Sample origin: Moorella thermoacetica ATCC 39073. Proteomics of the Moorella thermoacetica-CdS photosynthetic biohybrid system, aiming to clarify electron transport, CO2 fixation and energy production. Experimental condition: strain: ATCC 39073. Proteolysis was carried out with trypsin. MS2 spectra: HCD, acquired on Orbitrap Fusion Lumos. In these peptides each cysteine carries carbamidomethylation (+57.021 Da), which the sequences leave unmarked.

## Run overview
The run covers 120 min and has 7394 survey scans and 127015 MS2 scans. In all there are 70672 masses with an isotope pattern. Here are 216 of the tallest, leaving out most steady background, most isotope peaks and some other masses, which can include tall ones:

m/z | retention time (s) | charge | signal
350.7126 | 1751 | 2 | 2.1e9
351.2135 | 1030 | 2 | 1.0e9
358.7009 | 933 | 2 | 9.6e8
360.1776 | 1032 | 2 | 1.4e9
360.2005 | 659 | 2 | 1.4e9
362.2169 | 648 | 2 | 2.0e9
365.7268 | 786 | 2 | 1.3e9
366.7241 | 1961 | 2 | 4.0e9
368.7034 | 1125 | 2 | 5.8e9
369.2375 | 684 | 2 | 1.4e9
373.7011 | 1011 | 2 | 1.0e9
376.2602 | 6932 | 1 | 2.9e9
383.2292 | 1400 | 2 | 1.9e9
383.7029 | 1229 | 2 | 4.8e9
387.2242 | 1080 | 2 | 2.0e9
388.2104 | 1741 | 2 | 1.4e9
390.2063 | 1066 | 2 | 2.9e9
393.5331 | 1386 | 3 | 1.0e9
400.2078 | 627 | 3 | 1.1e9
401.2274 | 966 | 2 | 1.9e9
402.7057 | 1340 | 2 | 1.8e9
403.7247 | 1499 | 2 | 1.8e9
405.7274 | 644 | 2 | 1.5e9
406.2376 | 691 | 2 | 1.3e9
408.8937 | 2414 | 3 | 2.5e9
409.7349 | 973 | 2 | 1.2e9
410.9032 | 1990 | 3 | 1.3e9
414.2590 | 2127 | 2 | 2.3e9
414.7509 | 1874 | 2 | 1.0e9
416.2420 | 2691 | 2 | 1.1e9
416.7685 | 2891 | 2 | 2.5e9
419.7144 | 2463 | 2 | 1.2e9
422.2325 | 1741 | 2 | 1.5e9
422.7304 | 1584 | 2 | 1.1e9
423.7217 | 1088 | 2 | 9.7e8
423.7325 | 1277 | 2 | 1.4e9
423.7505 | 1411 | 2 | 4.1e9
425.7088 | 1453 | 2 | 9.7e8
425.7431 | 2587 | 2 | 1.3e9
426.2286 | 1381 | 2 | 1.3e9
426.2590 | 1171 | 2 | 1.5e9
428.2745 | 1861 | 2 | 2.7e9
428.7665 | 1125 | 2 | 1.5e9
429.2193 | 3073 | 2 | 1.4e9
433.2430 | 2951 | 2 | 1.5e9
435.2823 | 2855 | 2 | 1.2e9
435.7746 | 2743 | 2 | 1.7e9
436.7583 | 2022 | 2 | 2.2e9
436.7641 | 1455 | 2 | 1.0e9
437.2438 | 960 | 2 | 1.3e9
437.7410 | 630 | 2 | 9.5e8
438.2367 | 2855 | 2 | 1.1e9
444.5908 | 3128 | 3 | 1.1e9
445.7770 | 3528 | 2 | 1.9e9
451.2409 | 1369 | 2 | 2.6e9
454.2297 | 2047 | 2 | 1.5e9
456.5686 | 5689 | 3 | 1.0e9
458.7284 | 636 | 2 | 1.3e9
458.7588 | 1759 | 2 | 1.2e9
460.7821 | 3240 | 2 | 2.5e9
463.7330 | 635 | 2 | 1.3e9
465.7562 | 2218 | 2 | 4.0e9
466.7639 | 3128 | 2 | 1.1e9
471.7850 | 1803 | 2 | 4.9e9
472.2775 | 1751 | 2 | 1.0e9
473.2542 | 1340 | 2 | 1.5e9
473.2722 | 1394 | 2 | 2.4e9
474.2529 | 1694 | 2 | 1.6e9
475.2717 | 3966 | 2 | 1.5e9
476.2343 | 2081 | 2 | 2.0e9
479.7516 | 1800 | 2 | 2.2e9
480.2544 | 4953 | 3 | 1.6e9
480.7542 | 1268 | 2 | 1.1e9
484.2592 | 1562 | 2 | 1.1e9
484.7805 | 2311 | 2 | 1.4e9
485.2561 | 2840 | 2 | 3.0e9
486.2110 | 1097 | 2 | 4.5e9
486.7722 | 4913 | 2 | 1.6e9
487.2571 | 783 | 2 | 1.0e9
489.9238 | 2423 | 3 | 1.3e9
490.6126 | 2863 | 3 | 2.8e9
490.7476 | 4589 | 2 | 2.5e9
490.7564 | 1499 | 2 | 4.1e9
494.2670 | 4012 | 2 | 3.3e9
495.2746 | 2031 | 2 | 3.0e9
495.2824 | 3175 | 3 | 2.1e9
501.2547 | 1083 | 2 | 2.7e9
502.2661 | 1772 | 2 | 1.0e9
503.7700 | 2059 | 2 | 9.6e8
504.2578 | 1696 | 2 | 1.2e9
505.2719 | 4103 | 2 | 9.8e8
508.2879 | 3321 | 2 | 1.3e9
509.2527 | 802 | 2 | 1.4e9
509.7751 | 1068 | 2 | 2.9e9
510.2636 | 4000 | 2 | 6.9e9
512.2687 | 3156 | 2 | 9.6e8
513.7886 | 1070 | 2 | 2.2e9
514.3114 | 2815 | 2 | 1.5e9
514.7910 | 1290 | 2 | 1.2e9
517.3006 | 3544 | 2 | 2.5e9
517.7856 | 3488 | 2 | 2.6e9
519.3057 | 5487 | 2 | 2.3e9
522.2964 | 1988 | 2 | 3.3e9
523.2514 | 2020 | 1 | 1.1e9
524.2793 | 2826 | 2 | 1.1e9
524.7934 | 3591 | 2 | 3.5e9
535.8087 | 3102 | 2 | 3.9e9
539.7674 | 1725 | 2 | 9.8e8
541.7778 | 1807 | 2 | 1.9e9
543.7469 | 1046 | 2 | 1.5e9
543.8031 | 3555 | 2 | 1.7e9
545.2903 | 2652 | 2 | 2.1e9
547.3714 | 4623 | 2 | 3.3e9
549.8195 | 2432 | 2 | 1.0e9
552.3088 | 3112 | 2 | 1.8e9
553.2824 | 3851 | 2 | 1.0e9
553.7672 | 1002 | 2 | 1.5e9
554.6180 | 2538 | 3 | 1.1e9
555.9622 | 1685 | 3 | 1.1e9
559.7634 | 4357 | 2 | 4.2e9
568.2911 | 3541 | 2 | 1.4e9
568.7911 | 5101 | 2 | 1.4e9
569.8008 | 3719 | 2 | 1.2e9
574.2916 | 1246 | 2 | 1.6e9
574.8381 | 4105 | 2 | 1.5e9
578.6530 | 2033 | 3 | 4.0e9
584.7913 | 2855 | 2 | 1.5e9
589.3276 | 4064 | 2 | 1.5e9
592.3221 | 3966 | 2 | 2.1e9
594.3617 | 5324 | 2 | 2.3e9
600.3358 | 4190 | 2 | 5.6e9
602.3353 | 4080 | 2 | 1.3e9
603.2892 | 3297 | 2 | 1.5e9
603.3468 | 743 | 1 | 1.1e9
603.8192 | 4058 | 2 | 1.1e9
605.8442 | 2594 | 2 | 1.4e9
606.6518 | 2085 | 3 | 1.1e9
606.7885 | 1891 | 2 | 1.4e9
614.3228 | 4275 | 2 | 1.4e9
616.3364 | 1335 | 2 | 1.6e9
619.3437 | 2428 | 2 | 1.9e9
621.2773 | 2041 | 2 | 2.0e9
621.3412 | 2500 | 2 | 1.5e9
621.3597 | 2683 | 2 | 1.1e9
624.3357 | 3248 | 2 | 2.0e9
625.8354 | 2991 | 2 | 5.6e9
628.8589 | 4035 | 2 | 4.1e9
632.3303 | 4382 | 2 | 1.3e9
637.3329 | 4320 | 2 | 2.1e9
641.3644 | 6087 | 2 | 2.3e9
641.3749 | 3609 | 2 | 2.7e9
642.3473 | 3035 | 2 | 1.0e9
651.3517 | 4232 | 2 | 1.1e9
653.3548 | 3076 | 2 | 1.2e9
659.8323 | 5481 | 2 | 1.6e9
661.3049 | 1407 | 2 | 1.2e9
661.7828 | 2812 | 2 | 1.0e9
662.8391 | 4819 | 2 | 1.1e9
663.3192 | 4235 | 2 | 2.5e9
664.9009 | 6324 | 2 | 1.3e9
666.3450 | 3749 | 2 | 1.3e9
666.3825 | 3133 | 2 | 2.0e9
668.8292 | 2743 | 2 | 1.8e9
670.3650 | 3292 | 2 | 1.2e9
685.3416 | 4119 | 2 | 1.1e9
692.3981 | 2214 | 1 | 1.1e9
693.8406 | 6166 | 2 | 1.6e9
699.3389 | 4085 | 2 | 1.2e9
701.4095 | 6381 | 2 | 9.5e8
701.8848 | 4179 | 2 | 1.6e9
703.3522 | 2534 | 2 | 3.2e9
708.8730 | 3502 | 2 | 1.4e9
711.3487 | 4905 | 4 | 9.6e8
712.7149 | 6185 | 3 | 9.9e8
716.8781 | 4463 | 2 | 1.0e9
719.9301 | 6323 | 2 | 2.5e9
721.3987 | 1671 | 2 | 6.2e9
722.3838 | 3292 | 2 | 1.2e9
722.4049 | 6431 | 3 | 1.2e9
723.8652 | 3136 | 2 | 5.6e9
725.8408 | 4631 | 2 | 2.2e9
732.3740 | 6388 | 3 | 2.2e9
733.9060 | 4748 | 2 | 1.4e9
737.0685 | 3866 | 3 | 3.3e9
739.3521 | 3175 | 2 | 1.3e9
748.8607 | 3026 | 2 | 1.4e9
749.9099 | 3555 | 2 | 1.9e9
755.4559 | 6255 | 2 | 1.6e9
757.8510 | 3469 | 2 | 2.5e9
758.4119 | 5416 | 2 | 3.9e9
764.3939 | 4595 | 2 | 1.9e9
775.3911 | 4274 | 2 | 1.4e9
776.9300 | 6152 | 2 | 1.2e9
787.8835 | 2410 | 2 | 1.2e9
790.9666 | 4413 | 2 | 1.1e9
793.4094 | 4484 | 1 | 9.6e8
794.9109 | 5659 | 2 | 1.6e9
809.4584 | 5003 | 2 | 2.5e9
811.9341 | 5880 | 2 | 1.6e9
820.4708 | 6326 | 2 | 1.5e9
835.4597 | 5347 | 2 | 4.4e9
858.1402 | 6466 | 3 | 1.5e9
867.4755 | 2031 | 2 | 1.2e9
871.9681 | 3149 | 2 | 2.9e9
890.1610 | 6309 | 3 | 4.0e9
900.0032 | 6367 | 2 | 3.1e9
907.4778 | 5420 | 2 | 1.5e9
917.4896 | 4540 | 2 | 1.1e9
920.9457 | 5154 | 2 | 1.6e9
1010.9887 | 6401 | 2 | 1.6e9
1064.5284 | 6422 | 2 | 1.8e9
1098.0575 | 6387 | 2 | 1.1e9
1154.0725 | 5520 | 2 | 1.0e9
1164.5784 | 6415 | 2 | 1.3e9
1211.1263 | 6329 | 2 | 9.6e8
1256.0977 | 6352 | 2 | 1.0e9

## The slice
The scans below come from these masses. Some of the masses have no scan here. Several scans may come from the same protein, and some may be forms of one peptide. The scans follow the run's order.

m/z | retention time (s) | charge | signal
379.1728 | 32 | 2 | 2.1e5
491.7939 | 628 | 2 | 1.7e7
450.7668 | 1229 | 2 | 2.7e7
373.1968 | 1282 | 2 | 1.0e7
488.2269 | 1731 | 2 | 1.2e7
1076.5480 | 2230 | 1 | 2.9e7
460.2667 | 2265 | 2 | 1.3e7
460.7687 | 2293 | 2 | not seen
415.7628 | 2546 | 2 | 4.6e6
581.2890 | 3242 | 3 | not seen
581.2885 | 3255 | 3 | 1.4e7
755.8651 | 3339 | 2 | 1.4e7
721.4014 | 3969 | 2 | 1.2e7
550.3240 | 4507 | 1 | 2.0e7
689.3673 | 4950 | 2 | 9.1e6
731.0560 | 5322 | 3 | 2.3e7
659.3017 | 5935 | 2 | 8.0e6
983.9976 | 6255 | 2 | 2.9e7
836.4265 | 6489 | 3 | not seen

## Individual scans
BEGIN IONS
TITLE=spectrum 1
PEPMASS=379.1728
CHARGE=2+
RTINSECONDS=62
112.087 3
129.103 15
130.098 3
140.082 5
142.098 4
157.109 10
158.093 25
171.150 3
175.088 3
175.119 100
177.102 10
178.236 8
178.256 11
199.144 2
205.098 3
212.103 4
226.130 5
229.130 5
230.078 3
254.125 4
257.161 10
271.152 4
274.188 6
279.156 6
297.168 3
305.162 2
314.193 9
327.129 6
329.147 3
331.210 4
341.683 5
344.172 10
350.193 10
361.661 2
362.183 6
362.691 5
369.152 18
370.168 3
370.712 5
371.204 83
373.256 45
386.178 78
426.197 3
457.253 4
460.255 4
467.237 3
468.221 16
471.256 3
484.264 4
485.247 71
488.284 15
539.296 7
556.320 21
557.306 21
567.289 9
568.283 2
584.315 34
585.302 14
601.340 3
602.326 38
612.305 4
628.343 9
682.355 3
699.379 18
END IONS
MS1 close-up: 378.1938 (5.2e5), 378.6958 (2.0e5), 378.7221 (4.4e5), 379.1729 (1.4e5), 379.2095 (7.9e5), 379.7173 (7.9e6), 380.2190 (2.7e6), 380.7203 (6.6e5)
First choice: not identified

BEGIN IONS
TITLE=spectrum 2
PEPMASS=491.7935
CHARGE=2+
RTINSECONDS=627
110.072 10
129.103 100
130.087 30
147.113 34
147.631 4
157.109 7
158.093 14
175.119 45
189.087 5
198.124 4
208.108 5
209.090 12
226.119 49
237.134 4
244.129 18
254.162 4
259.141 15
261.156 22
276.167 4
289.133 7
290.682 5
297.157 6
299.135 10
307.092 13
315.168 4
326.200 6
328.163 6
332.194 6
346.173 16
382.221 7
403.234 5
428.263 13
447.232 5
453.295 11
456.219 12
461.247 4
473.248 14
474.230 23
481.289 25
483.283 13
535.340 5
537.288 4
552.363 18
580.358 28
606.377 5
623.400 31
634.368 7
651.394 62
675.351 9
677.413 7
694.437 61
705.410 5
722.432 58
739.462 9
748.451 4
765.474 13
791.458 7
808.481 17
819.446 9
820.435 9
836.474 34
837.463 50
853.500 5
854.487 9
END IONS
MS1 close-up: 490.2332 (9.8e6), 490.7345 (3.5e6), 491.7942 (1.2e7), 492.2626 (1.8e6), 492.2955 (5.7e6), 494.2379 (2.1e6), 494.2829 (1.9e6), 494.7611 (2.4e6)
First choice: RPQVVAANK
Confidence: 0.99
From: GTPase Obg (obg, Q2RKZ8)
Labelled peaks: 147.113 y1, 261.156 y2, 332.194 y3, 403.234 y4, 254.162 b2, 382.221 b3, 481.289 b4, 580.358 b5, 290.682 b5^2, 651.394 b6, 326.200 b6^2, 722.432 b7, 836.474 b8, 129.103 y1-H2O, 130.087 y1-NH3, 244.129 y2-NH3, 315.168 y3-NH3, 237.134 b2-NH3, 634.368 b6-NH3, 705.410 b7-NH3, 819.446 b8-NH3, 453.295 a4, 552.363 a5, 623.400 a6, 694.437 a7, 808.481 a8, 483.283 p-NH3^2

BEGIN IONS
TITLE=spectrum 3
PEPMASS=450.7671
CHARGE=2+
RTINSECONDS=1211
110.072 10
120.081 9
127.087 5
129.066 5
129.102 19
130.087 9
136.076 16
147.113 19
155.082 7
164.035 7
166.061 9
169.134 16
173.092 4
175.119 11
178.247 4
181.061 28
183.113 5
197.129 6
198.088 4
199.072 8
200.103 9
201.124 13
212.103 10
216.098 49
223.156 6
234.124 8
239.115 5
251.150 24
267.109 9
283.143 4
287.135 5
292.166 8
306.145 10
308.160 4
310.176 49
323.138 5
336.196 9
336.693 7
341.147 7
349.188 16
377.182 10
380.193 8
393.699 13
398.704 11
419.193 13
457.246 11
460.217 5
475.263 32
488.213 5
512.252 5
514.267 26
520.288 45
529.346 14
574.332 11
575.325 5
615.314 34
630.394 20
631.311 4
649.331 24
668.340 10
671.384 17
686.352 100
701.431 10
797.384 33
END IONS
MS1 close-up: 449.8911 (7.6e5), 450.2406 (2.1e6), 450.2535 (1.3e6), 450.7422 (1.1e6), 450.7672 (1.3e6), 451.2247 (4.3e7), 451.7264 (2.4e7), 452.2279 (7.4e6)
First choice: AGAATGAIIR
Confidence: 0.90
From: GTPase Obg (obg, Q2RKZ8)
Labelled peaks: 175.119 y1, 529.346 y5, 630.394 y6, 701.431 y7, 129.066 b2, 200.103 b3
Likely co-fragmented peptide: SQATGFYK/2 at m/z 451.23, with 147.113 y1, 216.098 b2, 287.135 b3, 310.176 y2, 457.246 y3, 514.267 y4, 615.314 y5, 686.352 y6

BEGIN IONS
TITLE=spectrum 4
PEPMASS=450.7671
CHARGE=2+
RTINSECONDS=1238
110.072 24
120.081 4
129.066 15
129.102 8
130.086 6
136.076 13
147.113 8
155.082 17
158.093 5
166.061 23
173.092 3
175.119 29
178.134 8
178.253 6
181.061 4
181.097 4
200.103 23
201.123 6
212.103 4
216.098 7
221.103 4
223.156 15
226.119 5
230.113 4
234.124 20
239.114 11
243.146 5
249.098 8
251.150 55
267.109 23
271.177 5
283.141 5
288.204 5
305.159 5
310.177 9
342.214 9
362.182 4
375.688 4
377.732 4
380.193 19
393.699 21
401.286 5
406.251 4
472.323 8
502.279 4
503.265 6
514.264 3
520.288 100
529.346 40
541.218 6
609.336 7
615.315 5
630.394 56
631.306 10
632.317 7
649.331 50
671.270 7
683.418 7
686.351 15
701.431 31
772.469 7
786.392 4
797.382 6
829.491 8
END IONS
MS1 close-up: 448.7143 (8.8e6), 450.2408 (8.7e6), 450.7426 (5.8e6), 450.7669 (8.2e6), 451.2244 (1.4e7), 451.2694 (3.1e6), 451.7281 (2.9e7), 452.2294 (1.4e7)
The same precursor as scan 3 and at about the same time. Shared peaks include that scan's b2, b3, y1, y5, y6 and y7.
First choice: AGAATGAIIR
Confidence: 0.99
From: GTPase Obg (obg, Q2RKZ8)
Labelled peaks: 175.119 y1, 288.204 y2, 401.286 y3, 472.323 y4, 529.346 y5, 630.394 y6, 701.431 y7, 772.469 y8, 829.491 y9, 129.066 b2, 200.103 b3, 158.093 y1-NH3, 271.177 y2-NH3, 683.418 y7-H2O, 342.214 y7-H2O^2, 377.732 y8-H2O^2, 212.103 int ATG-H2O, 230.113 int ATG
Likely co-fragmented peptide: LHEPTFR/2 at m/z 450.24, with 251.150 b2, 380.193 b3, 520.288 y4, 649.331 y5, 786.392 y6

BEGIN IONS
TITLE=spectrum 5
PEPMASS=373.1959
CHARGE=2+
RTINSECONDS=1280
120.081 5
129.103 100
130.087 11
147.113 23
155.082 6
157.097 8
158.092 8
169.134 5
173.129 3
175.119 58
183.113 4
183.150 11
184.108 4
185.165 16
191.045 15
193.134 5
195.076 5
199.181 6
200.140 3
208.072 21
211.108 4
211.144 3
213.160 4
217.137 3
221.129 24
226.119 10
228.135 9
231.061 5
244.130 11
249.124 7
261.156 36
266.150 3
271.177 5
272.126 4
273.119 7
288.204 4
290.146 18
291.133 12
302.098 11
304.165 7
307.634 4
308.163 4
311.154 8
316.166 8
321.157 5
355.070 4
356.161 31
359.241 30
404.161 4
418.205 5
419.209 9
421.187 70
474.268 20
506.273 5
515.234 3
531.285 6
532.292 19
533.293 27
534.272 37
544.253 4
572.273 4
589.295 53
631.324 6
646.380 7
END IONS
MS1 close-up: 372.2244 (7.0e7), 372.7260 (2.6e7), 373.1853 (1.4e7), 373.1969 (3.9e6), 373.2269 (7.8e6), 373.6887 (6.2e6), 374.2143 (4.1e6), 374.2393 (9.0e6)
First choice: GVDDALR
Confidence: 0.99
From: GTPase Obg (obg, Q2RKZ8)
Labelled peaks: 175.119 y1, 288.204 y2, 359.241 y3, 474.268 y4, 589.295 y5, 157.097 b2, 272.126 b3, 158.092 y1-NH3, 271.177 y2-NH3, 572.273 y5-NH3, 129.103 a2, 244.130 a3, 302.098 int DDA

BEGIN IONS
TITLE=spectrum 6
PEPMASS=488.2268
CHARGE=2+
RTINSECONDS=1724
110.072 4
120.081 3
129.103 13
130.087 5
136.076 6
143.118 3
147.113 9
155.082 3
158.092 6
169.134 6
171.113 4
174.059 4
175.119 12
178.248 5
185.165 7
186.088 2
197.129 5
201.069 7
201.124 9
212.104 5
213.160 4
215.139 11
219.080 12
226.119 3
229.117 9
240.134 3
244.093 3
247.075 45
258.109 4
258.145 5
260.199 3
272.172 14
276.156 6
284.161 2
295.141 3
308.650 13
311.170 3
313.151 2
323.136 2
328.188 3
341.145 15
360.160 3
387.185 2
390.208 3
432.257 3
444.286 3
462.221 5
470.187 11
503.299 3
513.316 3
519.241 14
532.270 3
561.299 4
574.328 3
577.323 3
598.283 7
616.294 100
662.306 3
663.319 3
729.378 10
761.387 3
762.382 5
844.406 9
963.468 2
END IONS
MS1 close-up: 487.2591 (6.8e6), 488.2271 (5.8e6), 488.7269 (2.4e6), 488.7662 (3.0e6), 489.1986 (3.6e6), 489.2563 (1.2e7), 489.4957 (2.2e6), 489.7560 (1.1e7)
First choice: MDIPGGEEK
Confidence: 0.99
From: GTPase Obg (obg, Q2RKZ8)
Labelled peaks: 147.113 y1, 276.156 y2, 462.221 y4, 519.241 y5, 616.294 y6, 308.650 y6^2, 729.378 y7, 844.406 y8, 247.075 b2, 360.160 b3, 129.103 y1-H2O, 130.087 y1-NH3, 258.145 y2-H2O, 387.185 y3-H2O, 598.283 y6-H2O, 219.080 a2, 155.082 int PG, 201.124 int DI-CO, 212.104 int PGG, 229.117 int DI, 244.093 int GGE, 341.145 int PGGE, 470.187 int PGGEE

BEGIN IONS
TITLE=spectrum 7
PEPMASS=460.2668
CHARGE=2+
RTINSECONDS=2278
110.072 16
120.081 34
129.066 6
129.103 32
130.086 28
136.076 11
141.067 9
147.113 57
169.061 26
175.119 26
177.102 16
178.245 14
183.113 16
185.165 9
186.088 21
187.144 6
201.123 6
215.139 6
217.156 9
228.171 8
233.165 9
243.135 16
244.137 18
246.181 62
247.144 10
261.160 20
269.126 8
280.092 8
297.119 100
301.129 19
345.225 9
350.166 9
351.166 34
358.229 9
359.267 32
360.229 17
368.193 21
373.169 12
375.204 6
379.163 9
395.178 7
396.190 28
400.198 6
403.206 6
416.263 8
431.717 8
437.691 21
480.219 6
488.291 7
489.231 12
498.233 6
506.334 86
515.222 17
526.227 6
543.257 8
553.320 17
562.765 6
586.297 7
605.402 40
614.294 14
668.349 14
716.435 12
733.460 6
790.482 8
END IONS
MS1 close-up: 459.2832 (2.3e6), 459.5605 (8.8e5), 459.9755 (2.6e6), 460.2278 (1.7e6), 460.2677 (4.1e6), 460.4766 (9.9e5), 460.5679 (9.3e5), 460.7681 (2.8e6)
First choice: EGQVFIVK
Confidence: 0.99
From: GTPase Obg (obg, Q2RKZ8)
Labelled peaks: 147.113 y1, 246.181 y2, 359.267 y3, 506.334 y4, 605.402 y5, 733.460 y6, 790.482 y7, 129.103 y1-H2O, 130.086 y1-NH3, 228.171 y2-H2O, 716.435 y6-NH3, 169.061 b2-H2O, 297.119 b3-H2O, 396.190 b4-H2O, 543.257 b5-H2O, 186.088 int GQ, 233.165 int FI-CO, 247.144 int VF, 261.160 int FI, 360.229 int VFI, 375.204 int QVF, 120.081 Imm-F

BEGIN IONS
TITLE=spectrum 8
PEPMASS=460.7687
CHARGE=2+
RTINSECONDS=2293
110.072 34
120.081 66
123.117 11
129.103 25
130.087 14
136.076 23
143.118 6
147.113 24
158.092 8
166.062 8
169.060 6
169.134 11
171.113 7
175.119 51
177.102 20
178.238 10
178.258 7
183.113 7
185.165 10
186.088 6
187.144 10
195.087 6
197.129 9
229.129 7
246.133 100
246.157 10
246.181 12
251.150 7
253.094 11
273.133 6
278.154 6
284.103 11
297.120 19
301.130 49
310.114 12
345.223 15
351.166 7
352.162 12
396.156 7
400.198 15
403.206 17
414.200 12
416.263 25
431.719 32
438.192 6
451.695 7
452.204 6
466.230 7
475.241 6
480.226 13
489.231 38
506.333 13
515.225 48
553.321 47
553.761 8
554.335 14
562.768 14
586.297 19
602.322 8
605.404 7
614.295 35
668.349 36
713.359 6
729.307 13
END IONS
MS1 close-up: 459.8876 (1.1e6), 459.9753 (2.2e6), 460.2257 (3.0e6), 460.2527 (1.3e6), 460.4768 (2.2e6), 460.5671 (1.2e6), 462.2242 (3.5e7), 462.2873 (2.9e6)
First choice: EGQVFIVK isolated at M+1
Confidence: 0.70
From: GTPase Obg (obg, Q2RKZ8), if the peptide is right
Labelled peaks: 147.113 y1, 246.181 y2, 506.333 y4, 605.404 y5, 414.200 b4, 129.103 y1-H2O, 130.087 y1-NH3, 169.060 b2-H2O, 297.120 b3-H2O, 120.081 Imm-F

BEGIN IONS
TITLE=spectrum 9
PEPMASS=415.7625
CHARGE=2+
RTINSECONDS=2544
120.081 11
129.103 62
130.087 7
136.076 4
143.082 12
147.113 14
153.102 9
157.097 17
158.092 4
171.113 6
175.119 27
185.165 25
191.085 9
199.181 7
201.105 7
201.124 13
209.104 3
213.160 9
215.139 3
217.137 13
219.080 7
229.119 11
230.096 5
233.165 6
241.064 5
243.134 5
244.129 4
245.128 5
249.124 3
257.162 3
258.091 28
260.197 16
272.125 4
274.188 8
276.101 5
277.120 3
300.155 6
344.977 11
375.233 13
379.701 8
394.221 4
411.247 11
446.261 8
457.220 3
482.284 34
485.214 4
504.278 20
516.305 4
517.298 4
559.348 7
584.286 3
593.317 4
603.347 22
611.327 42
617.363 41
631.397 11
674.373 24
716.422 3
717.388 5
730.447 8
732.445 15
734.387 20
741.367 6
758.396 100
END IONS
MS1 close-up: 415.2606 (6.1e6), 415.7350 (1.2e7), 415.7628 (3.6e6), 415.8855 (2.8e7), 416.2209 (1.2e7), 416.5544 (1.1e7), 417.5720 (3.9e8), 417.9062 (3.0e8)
First choice: VLIEISR isolated at M+1
Confidence: 0.85
From: Anti-sigma-factor antagonist (STAS) domain protein (Moth_1474, Q2RIF5)
Labelled peaks: 175.119 y1, 375.233 y3, 504.278 y4, 617.363 y5, 730.447 y6, 213.160 b2, 158.092 y1-NH3, 245.128 y2-NH3, 244.129 y4-NH3^2, 185.165 a2
Likely co-fragmented peptide: GVDLADIK/2 at m/z 415.73, with 147.113 y1, 157.097 b2, 260.197 y2, 272.125 b3, 446.261 y4, 559.348 y5, 674.373 y6

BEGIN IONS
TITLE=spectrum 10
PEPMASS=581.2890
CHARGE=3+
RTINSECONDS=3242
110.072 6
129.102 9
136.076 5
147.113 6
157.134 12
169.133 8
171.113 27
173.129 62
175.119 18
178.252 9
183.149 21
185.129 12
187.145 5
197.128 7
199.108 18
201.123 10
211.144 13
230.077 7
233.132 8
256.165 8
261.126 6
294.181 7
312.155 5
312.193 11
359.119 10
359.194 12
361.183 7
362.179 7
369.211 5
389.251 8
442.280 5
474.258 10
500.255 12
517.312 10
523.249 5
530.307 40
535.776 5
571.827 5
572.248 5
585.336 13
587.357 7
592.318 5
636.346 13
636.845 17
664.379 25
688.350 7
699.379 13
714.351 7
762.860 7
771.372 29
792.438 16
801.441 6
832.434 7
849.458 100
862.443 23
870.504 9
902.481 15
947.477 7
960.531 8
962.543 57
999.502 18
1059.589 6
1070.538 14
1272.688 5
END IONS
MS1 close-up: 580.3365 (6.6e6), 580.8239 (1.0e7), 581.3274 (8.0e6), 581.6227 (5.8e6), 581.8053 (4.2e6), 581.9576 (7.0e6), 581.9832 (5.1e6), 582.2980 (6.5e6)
First choice: TVNDELAHYNPELAR
Confidence: 0.99
From: GTPase Obg (obg, Q2RKZ8)
Labelled peaks: 175.119 y1, 585.336 y5, 699.379 y6, 862.443 y7, 999.502 y8, 500.255 y8^2, 1070.538 y9, 535.776 y9^2, 592.318 y10^2, 714.351 y12^2, 771.372 y13^2, 201.123 b2, 762.860 y13-NH3^2, 173.129 a2, 359.119 int NDE, 110.072 Imm-H, 136.076 Imm-Y
Likely co-fragmented peptide: TPLGQFQTIR/2 at m/z 580.82, with 199.108 b2, 312.193 b3, 369.211 b4, 389.251 y3, 517.312 y4, 664.379 y5, 792.438 y6, 849.458 y7, 962.543 y8, 1059.589 y9

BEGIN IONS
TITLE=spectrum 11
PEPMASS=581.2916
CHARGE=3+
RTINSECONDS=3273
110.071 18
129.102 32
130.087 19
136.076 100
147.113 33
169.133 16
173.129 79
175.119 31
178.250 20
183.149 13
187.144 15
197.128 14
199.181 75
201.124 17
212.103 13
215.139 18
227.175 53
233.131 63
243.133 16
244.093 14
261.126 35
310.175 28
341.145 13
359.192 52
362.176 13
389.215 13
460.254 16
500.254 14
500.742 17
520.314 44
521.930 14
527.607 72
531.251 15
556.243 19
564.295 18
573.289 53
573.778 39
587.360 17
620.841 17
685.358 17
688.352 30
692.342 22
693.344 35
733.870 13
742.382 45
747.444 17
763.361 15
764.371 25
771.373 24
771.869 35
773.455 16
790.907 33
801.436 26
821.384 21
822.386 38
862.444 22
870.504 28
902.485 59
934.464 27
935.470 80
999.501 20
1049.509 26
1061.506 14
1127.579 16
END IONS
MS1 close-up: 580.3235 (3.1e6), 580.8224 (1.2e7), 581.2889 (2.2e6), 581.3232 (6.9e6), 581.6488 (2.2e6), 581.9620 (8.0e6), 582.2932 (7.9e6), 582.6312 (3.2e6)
The same precursor as scan 10. Recurring here: scan 10's b2, y1, y7, y8, y8^2 and y13^2.
First choice: TVNDELAHYNPELAR
Confidence: 0.90
From: GTPase Obg (obg, Q2RKZ8)
Labelled peaks: 175.119 y1, 862.444 y7, 999.501 y8, 500.254 y8^2, 771.373 y13^2, 201.124 b2, 173.129 a2, 110.071 Imm-H, 136.076 Imm-Y, 771.869 y13^2 isotope
Likely co-fragmented peptide: M[+15.9949]LTITIDPDK/2 at m/z 581.80, with 147.113 y1, 261.126 b2, 359.192 y3, 362.176 b3, 688.352 y6, 801.436 y7, 902.485 y8

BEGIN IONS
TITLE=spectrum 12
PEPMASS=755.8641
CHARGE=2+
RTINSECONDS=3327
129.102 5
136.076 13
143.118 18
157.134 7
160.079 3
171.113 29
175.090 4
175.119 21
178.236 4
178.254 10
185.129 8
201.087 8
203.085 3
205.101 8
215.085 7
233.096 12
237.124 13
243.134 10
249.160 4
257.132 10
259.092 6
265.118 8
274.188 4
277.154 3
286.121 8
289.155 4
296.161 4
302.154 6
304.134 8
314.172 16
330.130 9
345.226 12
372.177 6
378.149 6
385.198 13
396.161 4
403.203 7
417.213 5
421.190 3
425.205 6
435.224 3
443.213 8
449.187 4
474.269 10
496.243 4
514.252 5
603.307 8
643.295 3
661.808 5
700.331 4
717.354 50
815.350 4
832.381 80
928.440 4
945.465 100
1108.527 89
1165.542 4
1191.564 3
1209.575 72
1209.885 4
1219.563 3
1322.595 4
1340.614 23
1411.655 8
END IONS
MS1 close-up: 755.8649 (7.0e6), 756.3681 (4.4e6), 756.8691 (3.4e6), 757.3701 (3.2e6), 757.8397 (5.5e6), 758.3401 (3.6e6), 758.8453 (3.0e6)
First choice: VAMTYLDNEEAVR
Confidence: 0.99
From: GTPase Obg (obg, Q2RKZ8)
Labelled peaks: 175.119 y1, 274.188 y2, 345.226 y3, 474.269 y4, 603.307 y5, 717.354 y6, 832.381 y7, 945.465 y8, 1108.527 y9, 1209.575 y10, 1340.614 y11, 1411.655 y12, 171.113 b2, 302.154 b3, 403.203 b4, 700.331 y6-NH3, 815.350 y7-NH3, 928.440 y8-NH3, 1191.564 y10-H2O, 1322.595 y11-H2O, 661.808 y11-H2O^2, 143.118 a2, 175.090 int AM-CO, 201.087 int EA, 203.085 int AM, 205.101 int MT-CO, 215.085 int MT-H2O, 233.096 int MT, 237.124 int TY-CO, 249.160 int YL-CO, 259.092 int EE, 265.118 int TY, 277.154 int YL, 286.121 int AMT-H2O, 304.134 int AMT, 330.130 int EEA, 378.149 int MTY-H2O, 396.161 int MTY, 136.076 Imm-Y

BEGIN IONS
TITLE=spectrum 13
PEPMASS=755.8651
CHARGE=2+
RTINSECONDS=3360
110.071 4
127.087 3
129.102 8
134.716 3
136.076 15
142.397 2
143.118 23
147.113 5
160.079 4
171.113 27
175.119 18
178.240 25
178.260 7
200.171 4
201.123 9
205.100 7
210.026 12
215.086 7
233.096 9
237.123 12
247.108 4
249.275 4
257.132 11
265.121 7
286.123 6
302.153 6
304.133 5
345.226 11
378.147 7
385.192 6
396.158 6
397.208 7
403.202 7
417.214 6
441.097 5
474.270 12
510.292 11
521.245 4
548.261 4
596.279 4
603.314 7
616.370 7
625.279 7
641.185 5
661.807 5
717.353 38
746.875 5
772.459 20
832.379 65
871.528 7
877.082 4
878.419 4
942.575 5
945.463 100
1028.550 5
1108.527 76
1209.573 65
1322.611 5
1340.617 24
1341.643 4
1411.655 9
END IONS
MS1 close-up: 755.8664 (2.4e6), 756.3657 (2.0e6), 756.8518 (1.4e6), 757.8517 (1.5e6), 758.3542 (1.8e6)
The same precursor as scan 12. Recurring here: that scan's y5, y6, y7, y8, y9, y10, y11 and y12.
First choice: VAMTYLDNEEAVR
Confidence: 0.99
From: GTPase Obg (obg, Q2RKZ8)
Labelled peaks: 175.119 y1, 345.226 y3, 474.270 y4, 603.314 y5, 717.353 y6, 832.379 y7, 945.463 y8, 1108.527 y9, 1209.573 y10, 1340.617 y11, 1411.655 y12, 171.113 b2, 302.153 b3, 403.202 b4, 1322.611 y11-H2O, 661.807 y11-H2O^2, 385.192 b4-H2O, 548.261 b5-H2O, 143.118 a2, 205.100 int MT-CO, 215.086 int MT-H2O, 233.096 int MT, 237.123 int TY-CO, 247.108 int TY-H2O, 265.121 int TY, 286.123 int AMT-H2O, 304.133 int AMT, 378.147 int MTY-H2O, 396.158 int MTY, 136.076 Imm-Y

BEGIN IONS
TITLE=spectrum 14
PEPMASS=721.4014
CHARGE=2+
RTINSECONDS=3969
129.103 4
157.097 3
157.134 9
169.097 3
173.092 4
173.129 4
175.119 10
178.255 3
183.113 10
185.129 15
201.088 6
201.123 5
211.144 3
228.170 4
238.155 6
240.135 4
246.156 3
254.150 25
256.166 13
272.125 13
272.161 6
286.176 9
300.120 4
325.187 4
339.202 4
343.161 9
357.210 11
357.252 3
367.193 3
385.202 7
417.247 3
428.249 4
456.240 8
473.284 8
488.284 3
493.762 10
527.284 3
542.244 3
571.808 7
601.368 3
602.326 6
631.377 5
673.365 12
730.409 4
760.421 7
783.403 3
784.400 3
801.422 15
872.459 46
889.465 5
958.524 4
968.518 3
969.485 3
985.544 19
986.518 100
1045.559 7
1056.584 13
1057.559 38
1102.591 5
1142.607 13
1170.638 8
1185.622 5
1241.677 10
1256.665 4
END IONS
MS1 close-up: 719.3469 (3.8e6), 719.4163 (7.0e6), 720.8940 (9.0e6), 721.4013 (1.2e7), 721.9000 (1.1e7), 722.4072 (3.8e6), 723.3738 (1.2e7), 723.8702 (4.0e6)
First choice: VTALAPEELTIER
Confidence: 0.99
From: GTPase Obg (obg, Q2RKZ8)
Labelled peaks: 175.119 y1, 417.247 y3, 631.377 y5, 760.421 y6, 889.465 y7, 986.518 y8, 493.762 y8^2, 1057.559 y9, 1170.638 y10, 1241.677 y11, 201.123 b2, 272.161 b3, 969.485 y8-NH3, 183.113 b2-H2O, 254.150 b3-H2O, 173.129 a2, 169.097 int AP, 173.092 int TA, 286.176 int TAL
Likely co-fragmented peptide: LAAEAIAQAEGAVAR/2 at m/z 720.89, with 185.129 b2, 246.156 y2, 256.166 b3, 473.284 y5, 602.326 y6, 673.365 y7, 801.422 y8, 872.459 y9, 985.544 y10, 1056.584 y11, 1185.622 y12, 1256.665 y13

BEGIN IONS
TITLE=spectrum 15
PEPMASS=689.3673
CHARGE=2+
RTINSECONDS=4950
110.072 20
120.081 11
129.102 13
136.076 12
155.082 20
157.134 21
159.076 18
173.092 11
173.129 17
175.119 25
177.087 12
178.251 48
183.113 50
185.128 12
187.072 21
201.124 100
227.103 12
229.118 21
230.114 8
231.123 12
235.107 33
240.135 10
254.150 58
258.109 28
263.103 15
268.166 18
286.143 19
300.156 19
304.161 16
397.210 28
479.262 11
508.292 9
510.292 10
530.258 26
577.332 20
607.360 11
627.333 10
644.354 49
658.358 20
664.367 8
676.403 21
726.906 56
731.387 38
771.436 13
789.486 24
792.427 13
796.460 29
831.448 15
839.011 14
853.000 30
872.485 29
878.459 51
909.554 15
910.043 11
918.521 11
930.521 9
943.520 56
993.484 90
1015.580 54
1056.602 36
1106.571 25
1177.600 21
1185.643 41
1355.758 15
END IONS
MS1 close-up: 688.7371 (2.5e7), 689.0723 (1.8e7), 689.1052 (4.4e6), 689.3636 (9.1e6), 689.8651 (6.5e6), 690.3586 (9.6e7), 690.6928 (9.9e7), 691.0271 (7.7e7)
First choice: VTAIDFSPGMLAR
Confidence: 0.99
From: Phosphatidyl-N-methylethanolamine N-methyltransferase (Moth_0018, Q2RMI1)
Labelled peaks: 175.119 y1, 644.354 y6, 731.387 y7, 878.459 y8, 993.484 y9, 1106.571 y10, 1177.600 y11, 201.124 b2, 627.333 y6-NH3, 183.113 b2-H2O, 254.150 b3-H2O, 173.129 a2, 300.156 int AID, 120.081 Imm-F
Likely co-fragmented peptide: DLGEAMPGIEIATIKPEER/3 at m/z 690.36, with 229.118 b2, 286.143 b3, 304.161 y2, 530.258 y4, 771.436 y6, 872.485 y7, 943.520 y8, 1056.602 y9, 1185.643 y10, 1355.758 y12

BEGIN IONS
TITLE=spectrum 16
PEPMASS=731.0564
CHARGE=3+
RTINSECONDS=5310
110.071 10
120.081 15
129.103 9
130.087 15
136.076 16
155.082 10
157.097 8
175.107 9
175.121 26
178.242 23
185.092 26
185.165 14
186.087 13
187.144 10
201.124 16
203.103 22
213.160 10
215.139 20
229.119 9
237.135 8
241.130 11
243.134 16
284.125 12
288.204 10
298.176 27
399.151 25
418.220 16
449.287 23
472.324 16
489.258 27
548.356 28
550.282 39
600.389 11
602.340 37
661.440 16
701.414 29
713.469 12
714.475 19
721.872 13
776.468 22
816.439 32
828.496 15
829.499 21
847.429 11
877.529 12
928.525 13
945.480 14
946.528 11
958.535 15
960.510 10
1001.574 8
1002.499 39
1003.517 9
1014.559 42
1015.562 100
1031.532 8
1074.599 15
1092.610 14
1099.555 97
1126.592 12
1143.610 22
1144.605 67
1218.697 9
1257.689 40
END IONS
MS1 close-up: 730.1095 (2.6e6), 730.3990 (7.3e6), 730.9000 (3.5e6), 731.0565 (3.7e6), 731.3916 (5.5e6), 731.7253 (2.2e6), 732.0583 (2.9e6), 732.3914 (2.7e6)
First choice: VLVHVLDTSQPGEDVLAGWR
Confidence: 0.99
From: GTPase Obg (obg, Q2RKZ8)
Labelled peaks: 175.121 y1, 418.220 y3, 489.258 y4, 602.340 y5, 701.414 y6, 816.439 y7, 945.480 y8, 1002.499 y9, 1099.555 y10, 550.282 y10^2, 213.160 b2, 449.287 b4, 548.356 b5, 661.440 b6, 776.468 b7, 1092.610 b10, 1074.599 b10-H2O, 185.165 a2, 284.125 int PGE, 399.151 int PGED, 110.071 Imm-H
Likely co-fragmented peptide: TTLEGEDLQALLR/2 at m/z 729.89, with 203.103 b2, 288.204 y2, 472.324 y4, 713.469 y6, 828.496 y7, 1014.559 y9, 1143.610 y10

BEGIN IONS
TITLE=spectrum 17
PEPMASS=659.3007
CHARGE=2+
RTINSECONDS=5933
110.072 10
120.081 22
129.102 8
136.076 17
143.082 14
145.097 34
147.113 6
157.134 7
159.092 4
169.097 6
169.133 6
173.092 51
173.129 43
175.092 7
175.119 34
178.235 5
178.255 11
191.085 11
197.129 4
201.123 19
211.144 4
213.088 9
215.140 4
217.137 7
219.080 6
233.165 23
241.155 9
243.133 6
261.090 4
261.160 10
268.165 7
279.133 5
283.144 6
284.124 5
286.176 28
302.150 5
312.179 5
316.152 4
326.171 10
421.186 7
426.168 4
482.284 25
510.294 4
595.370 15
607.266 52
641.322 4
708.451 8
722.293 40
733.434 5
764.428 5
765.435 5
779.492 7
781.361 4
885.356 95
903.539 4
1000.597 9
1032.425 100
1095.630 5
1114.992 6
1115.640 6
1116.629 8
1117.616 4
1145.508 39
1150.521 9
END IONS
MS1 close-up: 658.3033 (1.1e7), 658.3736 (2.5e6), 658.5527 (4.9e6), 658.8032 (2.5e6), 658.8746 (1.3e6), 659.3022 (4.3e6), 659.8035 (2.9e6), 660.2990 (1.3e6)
First choice: TALFYDWMDR
Confidence: 0.99
From: Phosphatidyl-N-methylethanolamine N-methyltransferase (Moth_0018, Q2RMI1)
Labelled peaks: 175.119 y1, 421.186 y3, 607.266 y4, 722.293 y5, 885.356 y6, 1032.425 y7, 1145.508 y8, 173.092 b2, 286.176 b3, 268.165 b3-H2O, 145.097 a2, 233.165 int LF-CO, 261.160 int LF, 426.168 int FYD, 120.081 Imm-F, 136.076 Imm-Y, 159.092 Imm-W

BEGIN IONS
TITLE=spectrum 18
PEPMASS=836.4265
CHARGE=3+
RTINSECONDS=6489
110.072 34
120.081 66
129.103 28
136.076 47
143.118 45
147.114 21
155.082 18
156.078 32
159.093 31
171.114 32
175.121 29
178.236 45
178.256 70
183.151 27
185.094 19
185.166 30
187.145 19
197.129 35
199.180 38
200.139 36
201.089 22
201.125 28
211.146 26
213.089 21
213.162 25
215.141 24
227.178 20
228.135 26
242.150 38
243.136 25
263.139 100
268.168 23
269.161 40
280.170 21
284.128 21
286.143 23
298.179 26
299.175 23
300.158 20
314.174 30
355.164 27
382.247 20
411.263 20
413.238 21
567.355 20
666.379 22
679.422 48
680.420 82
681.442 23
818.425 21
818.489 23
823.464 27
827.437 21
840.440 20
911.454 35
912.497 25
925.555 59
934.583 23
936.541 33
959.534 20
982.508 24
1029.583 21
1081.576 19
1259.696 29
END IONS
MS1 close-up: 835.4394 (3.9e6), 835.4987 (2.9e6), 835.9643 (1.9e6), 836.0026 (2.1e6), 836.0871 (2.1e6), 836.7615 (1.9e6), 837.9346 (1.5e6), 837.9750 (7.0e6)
First choice: unknown

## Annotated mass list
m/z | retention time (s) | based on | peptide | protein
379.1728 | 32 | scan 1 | unknown | -
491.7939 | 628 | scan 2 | RPQVVAANK | obg
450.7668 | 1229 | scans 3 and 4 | AGAATGAIIR | obg
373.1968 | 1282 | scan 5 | GVDDALR | obg
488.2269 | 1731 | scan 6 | MDIPGGEEK | obg
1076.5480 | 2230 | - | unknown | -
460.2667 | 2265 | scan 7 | EGQVFIVK | obg
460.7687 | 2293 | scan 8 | EGQVFIVK isolated at M+1 (uncertain) | obg, if the peptide is right
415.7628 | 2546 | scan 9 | VLIEISR isolated at M+1 | Anti-sigma-factor antagonist (STAS) domain protein (Q2RIF5)
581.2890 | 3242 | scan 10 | TVNDELAHYNPELAR | obg
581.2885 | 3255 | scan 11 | TVNDELAHYNPELAR | obg
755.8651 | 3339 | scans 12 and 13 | VAMTYLDNEEAVR | obg
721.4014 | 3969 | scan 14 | VTALAPEELTIER | obg
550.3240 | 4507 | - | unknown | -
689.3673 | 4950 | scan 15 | VTAIDFSPGMLAR | Phosphatidyl-N-methylethanolamine N-methyltransferase (Q2RMI1)
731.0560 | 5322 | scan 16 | VLVHVLDTSQPGEDVLAGWR | obg
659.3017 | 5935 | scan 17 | TALFYDWMDR | Phosphatidyl-N-methylethanolamine N-methyltransferase (Q2RMI1)
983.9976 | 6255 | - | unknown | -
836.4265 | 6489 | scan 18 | unknown | -

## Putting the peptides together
- Scans 2, 3, 4, 5, 6, 7, 10, 11, 12, 13, 14 and 16: 9 peptides of GTPase Obg (obg, Q2RKZ8). These scans cover residues 239-291, 344-364, 372-384, 394-400 and 402-411 of its 423 residues. Scan 8 may belong here too.
- Scans 15 and 17: 2 peptides of Phosphatidyl-N-methylethanolamine N-methyltransferase (Moth_0018, Q2RMI1). These scans cover residues 16-25 and 63-75 of its 204 residues.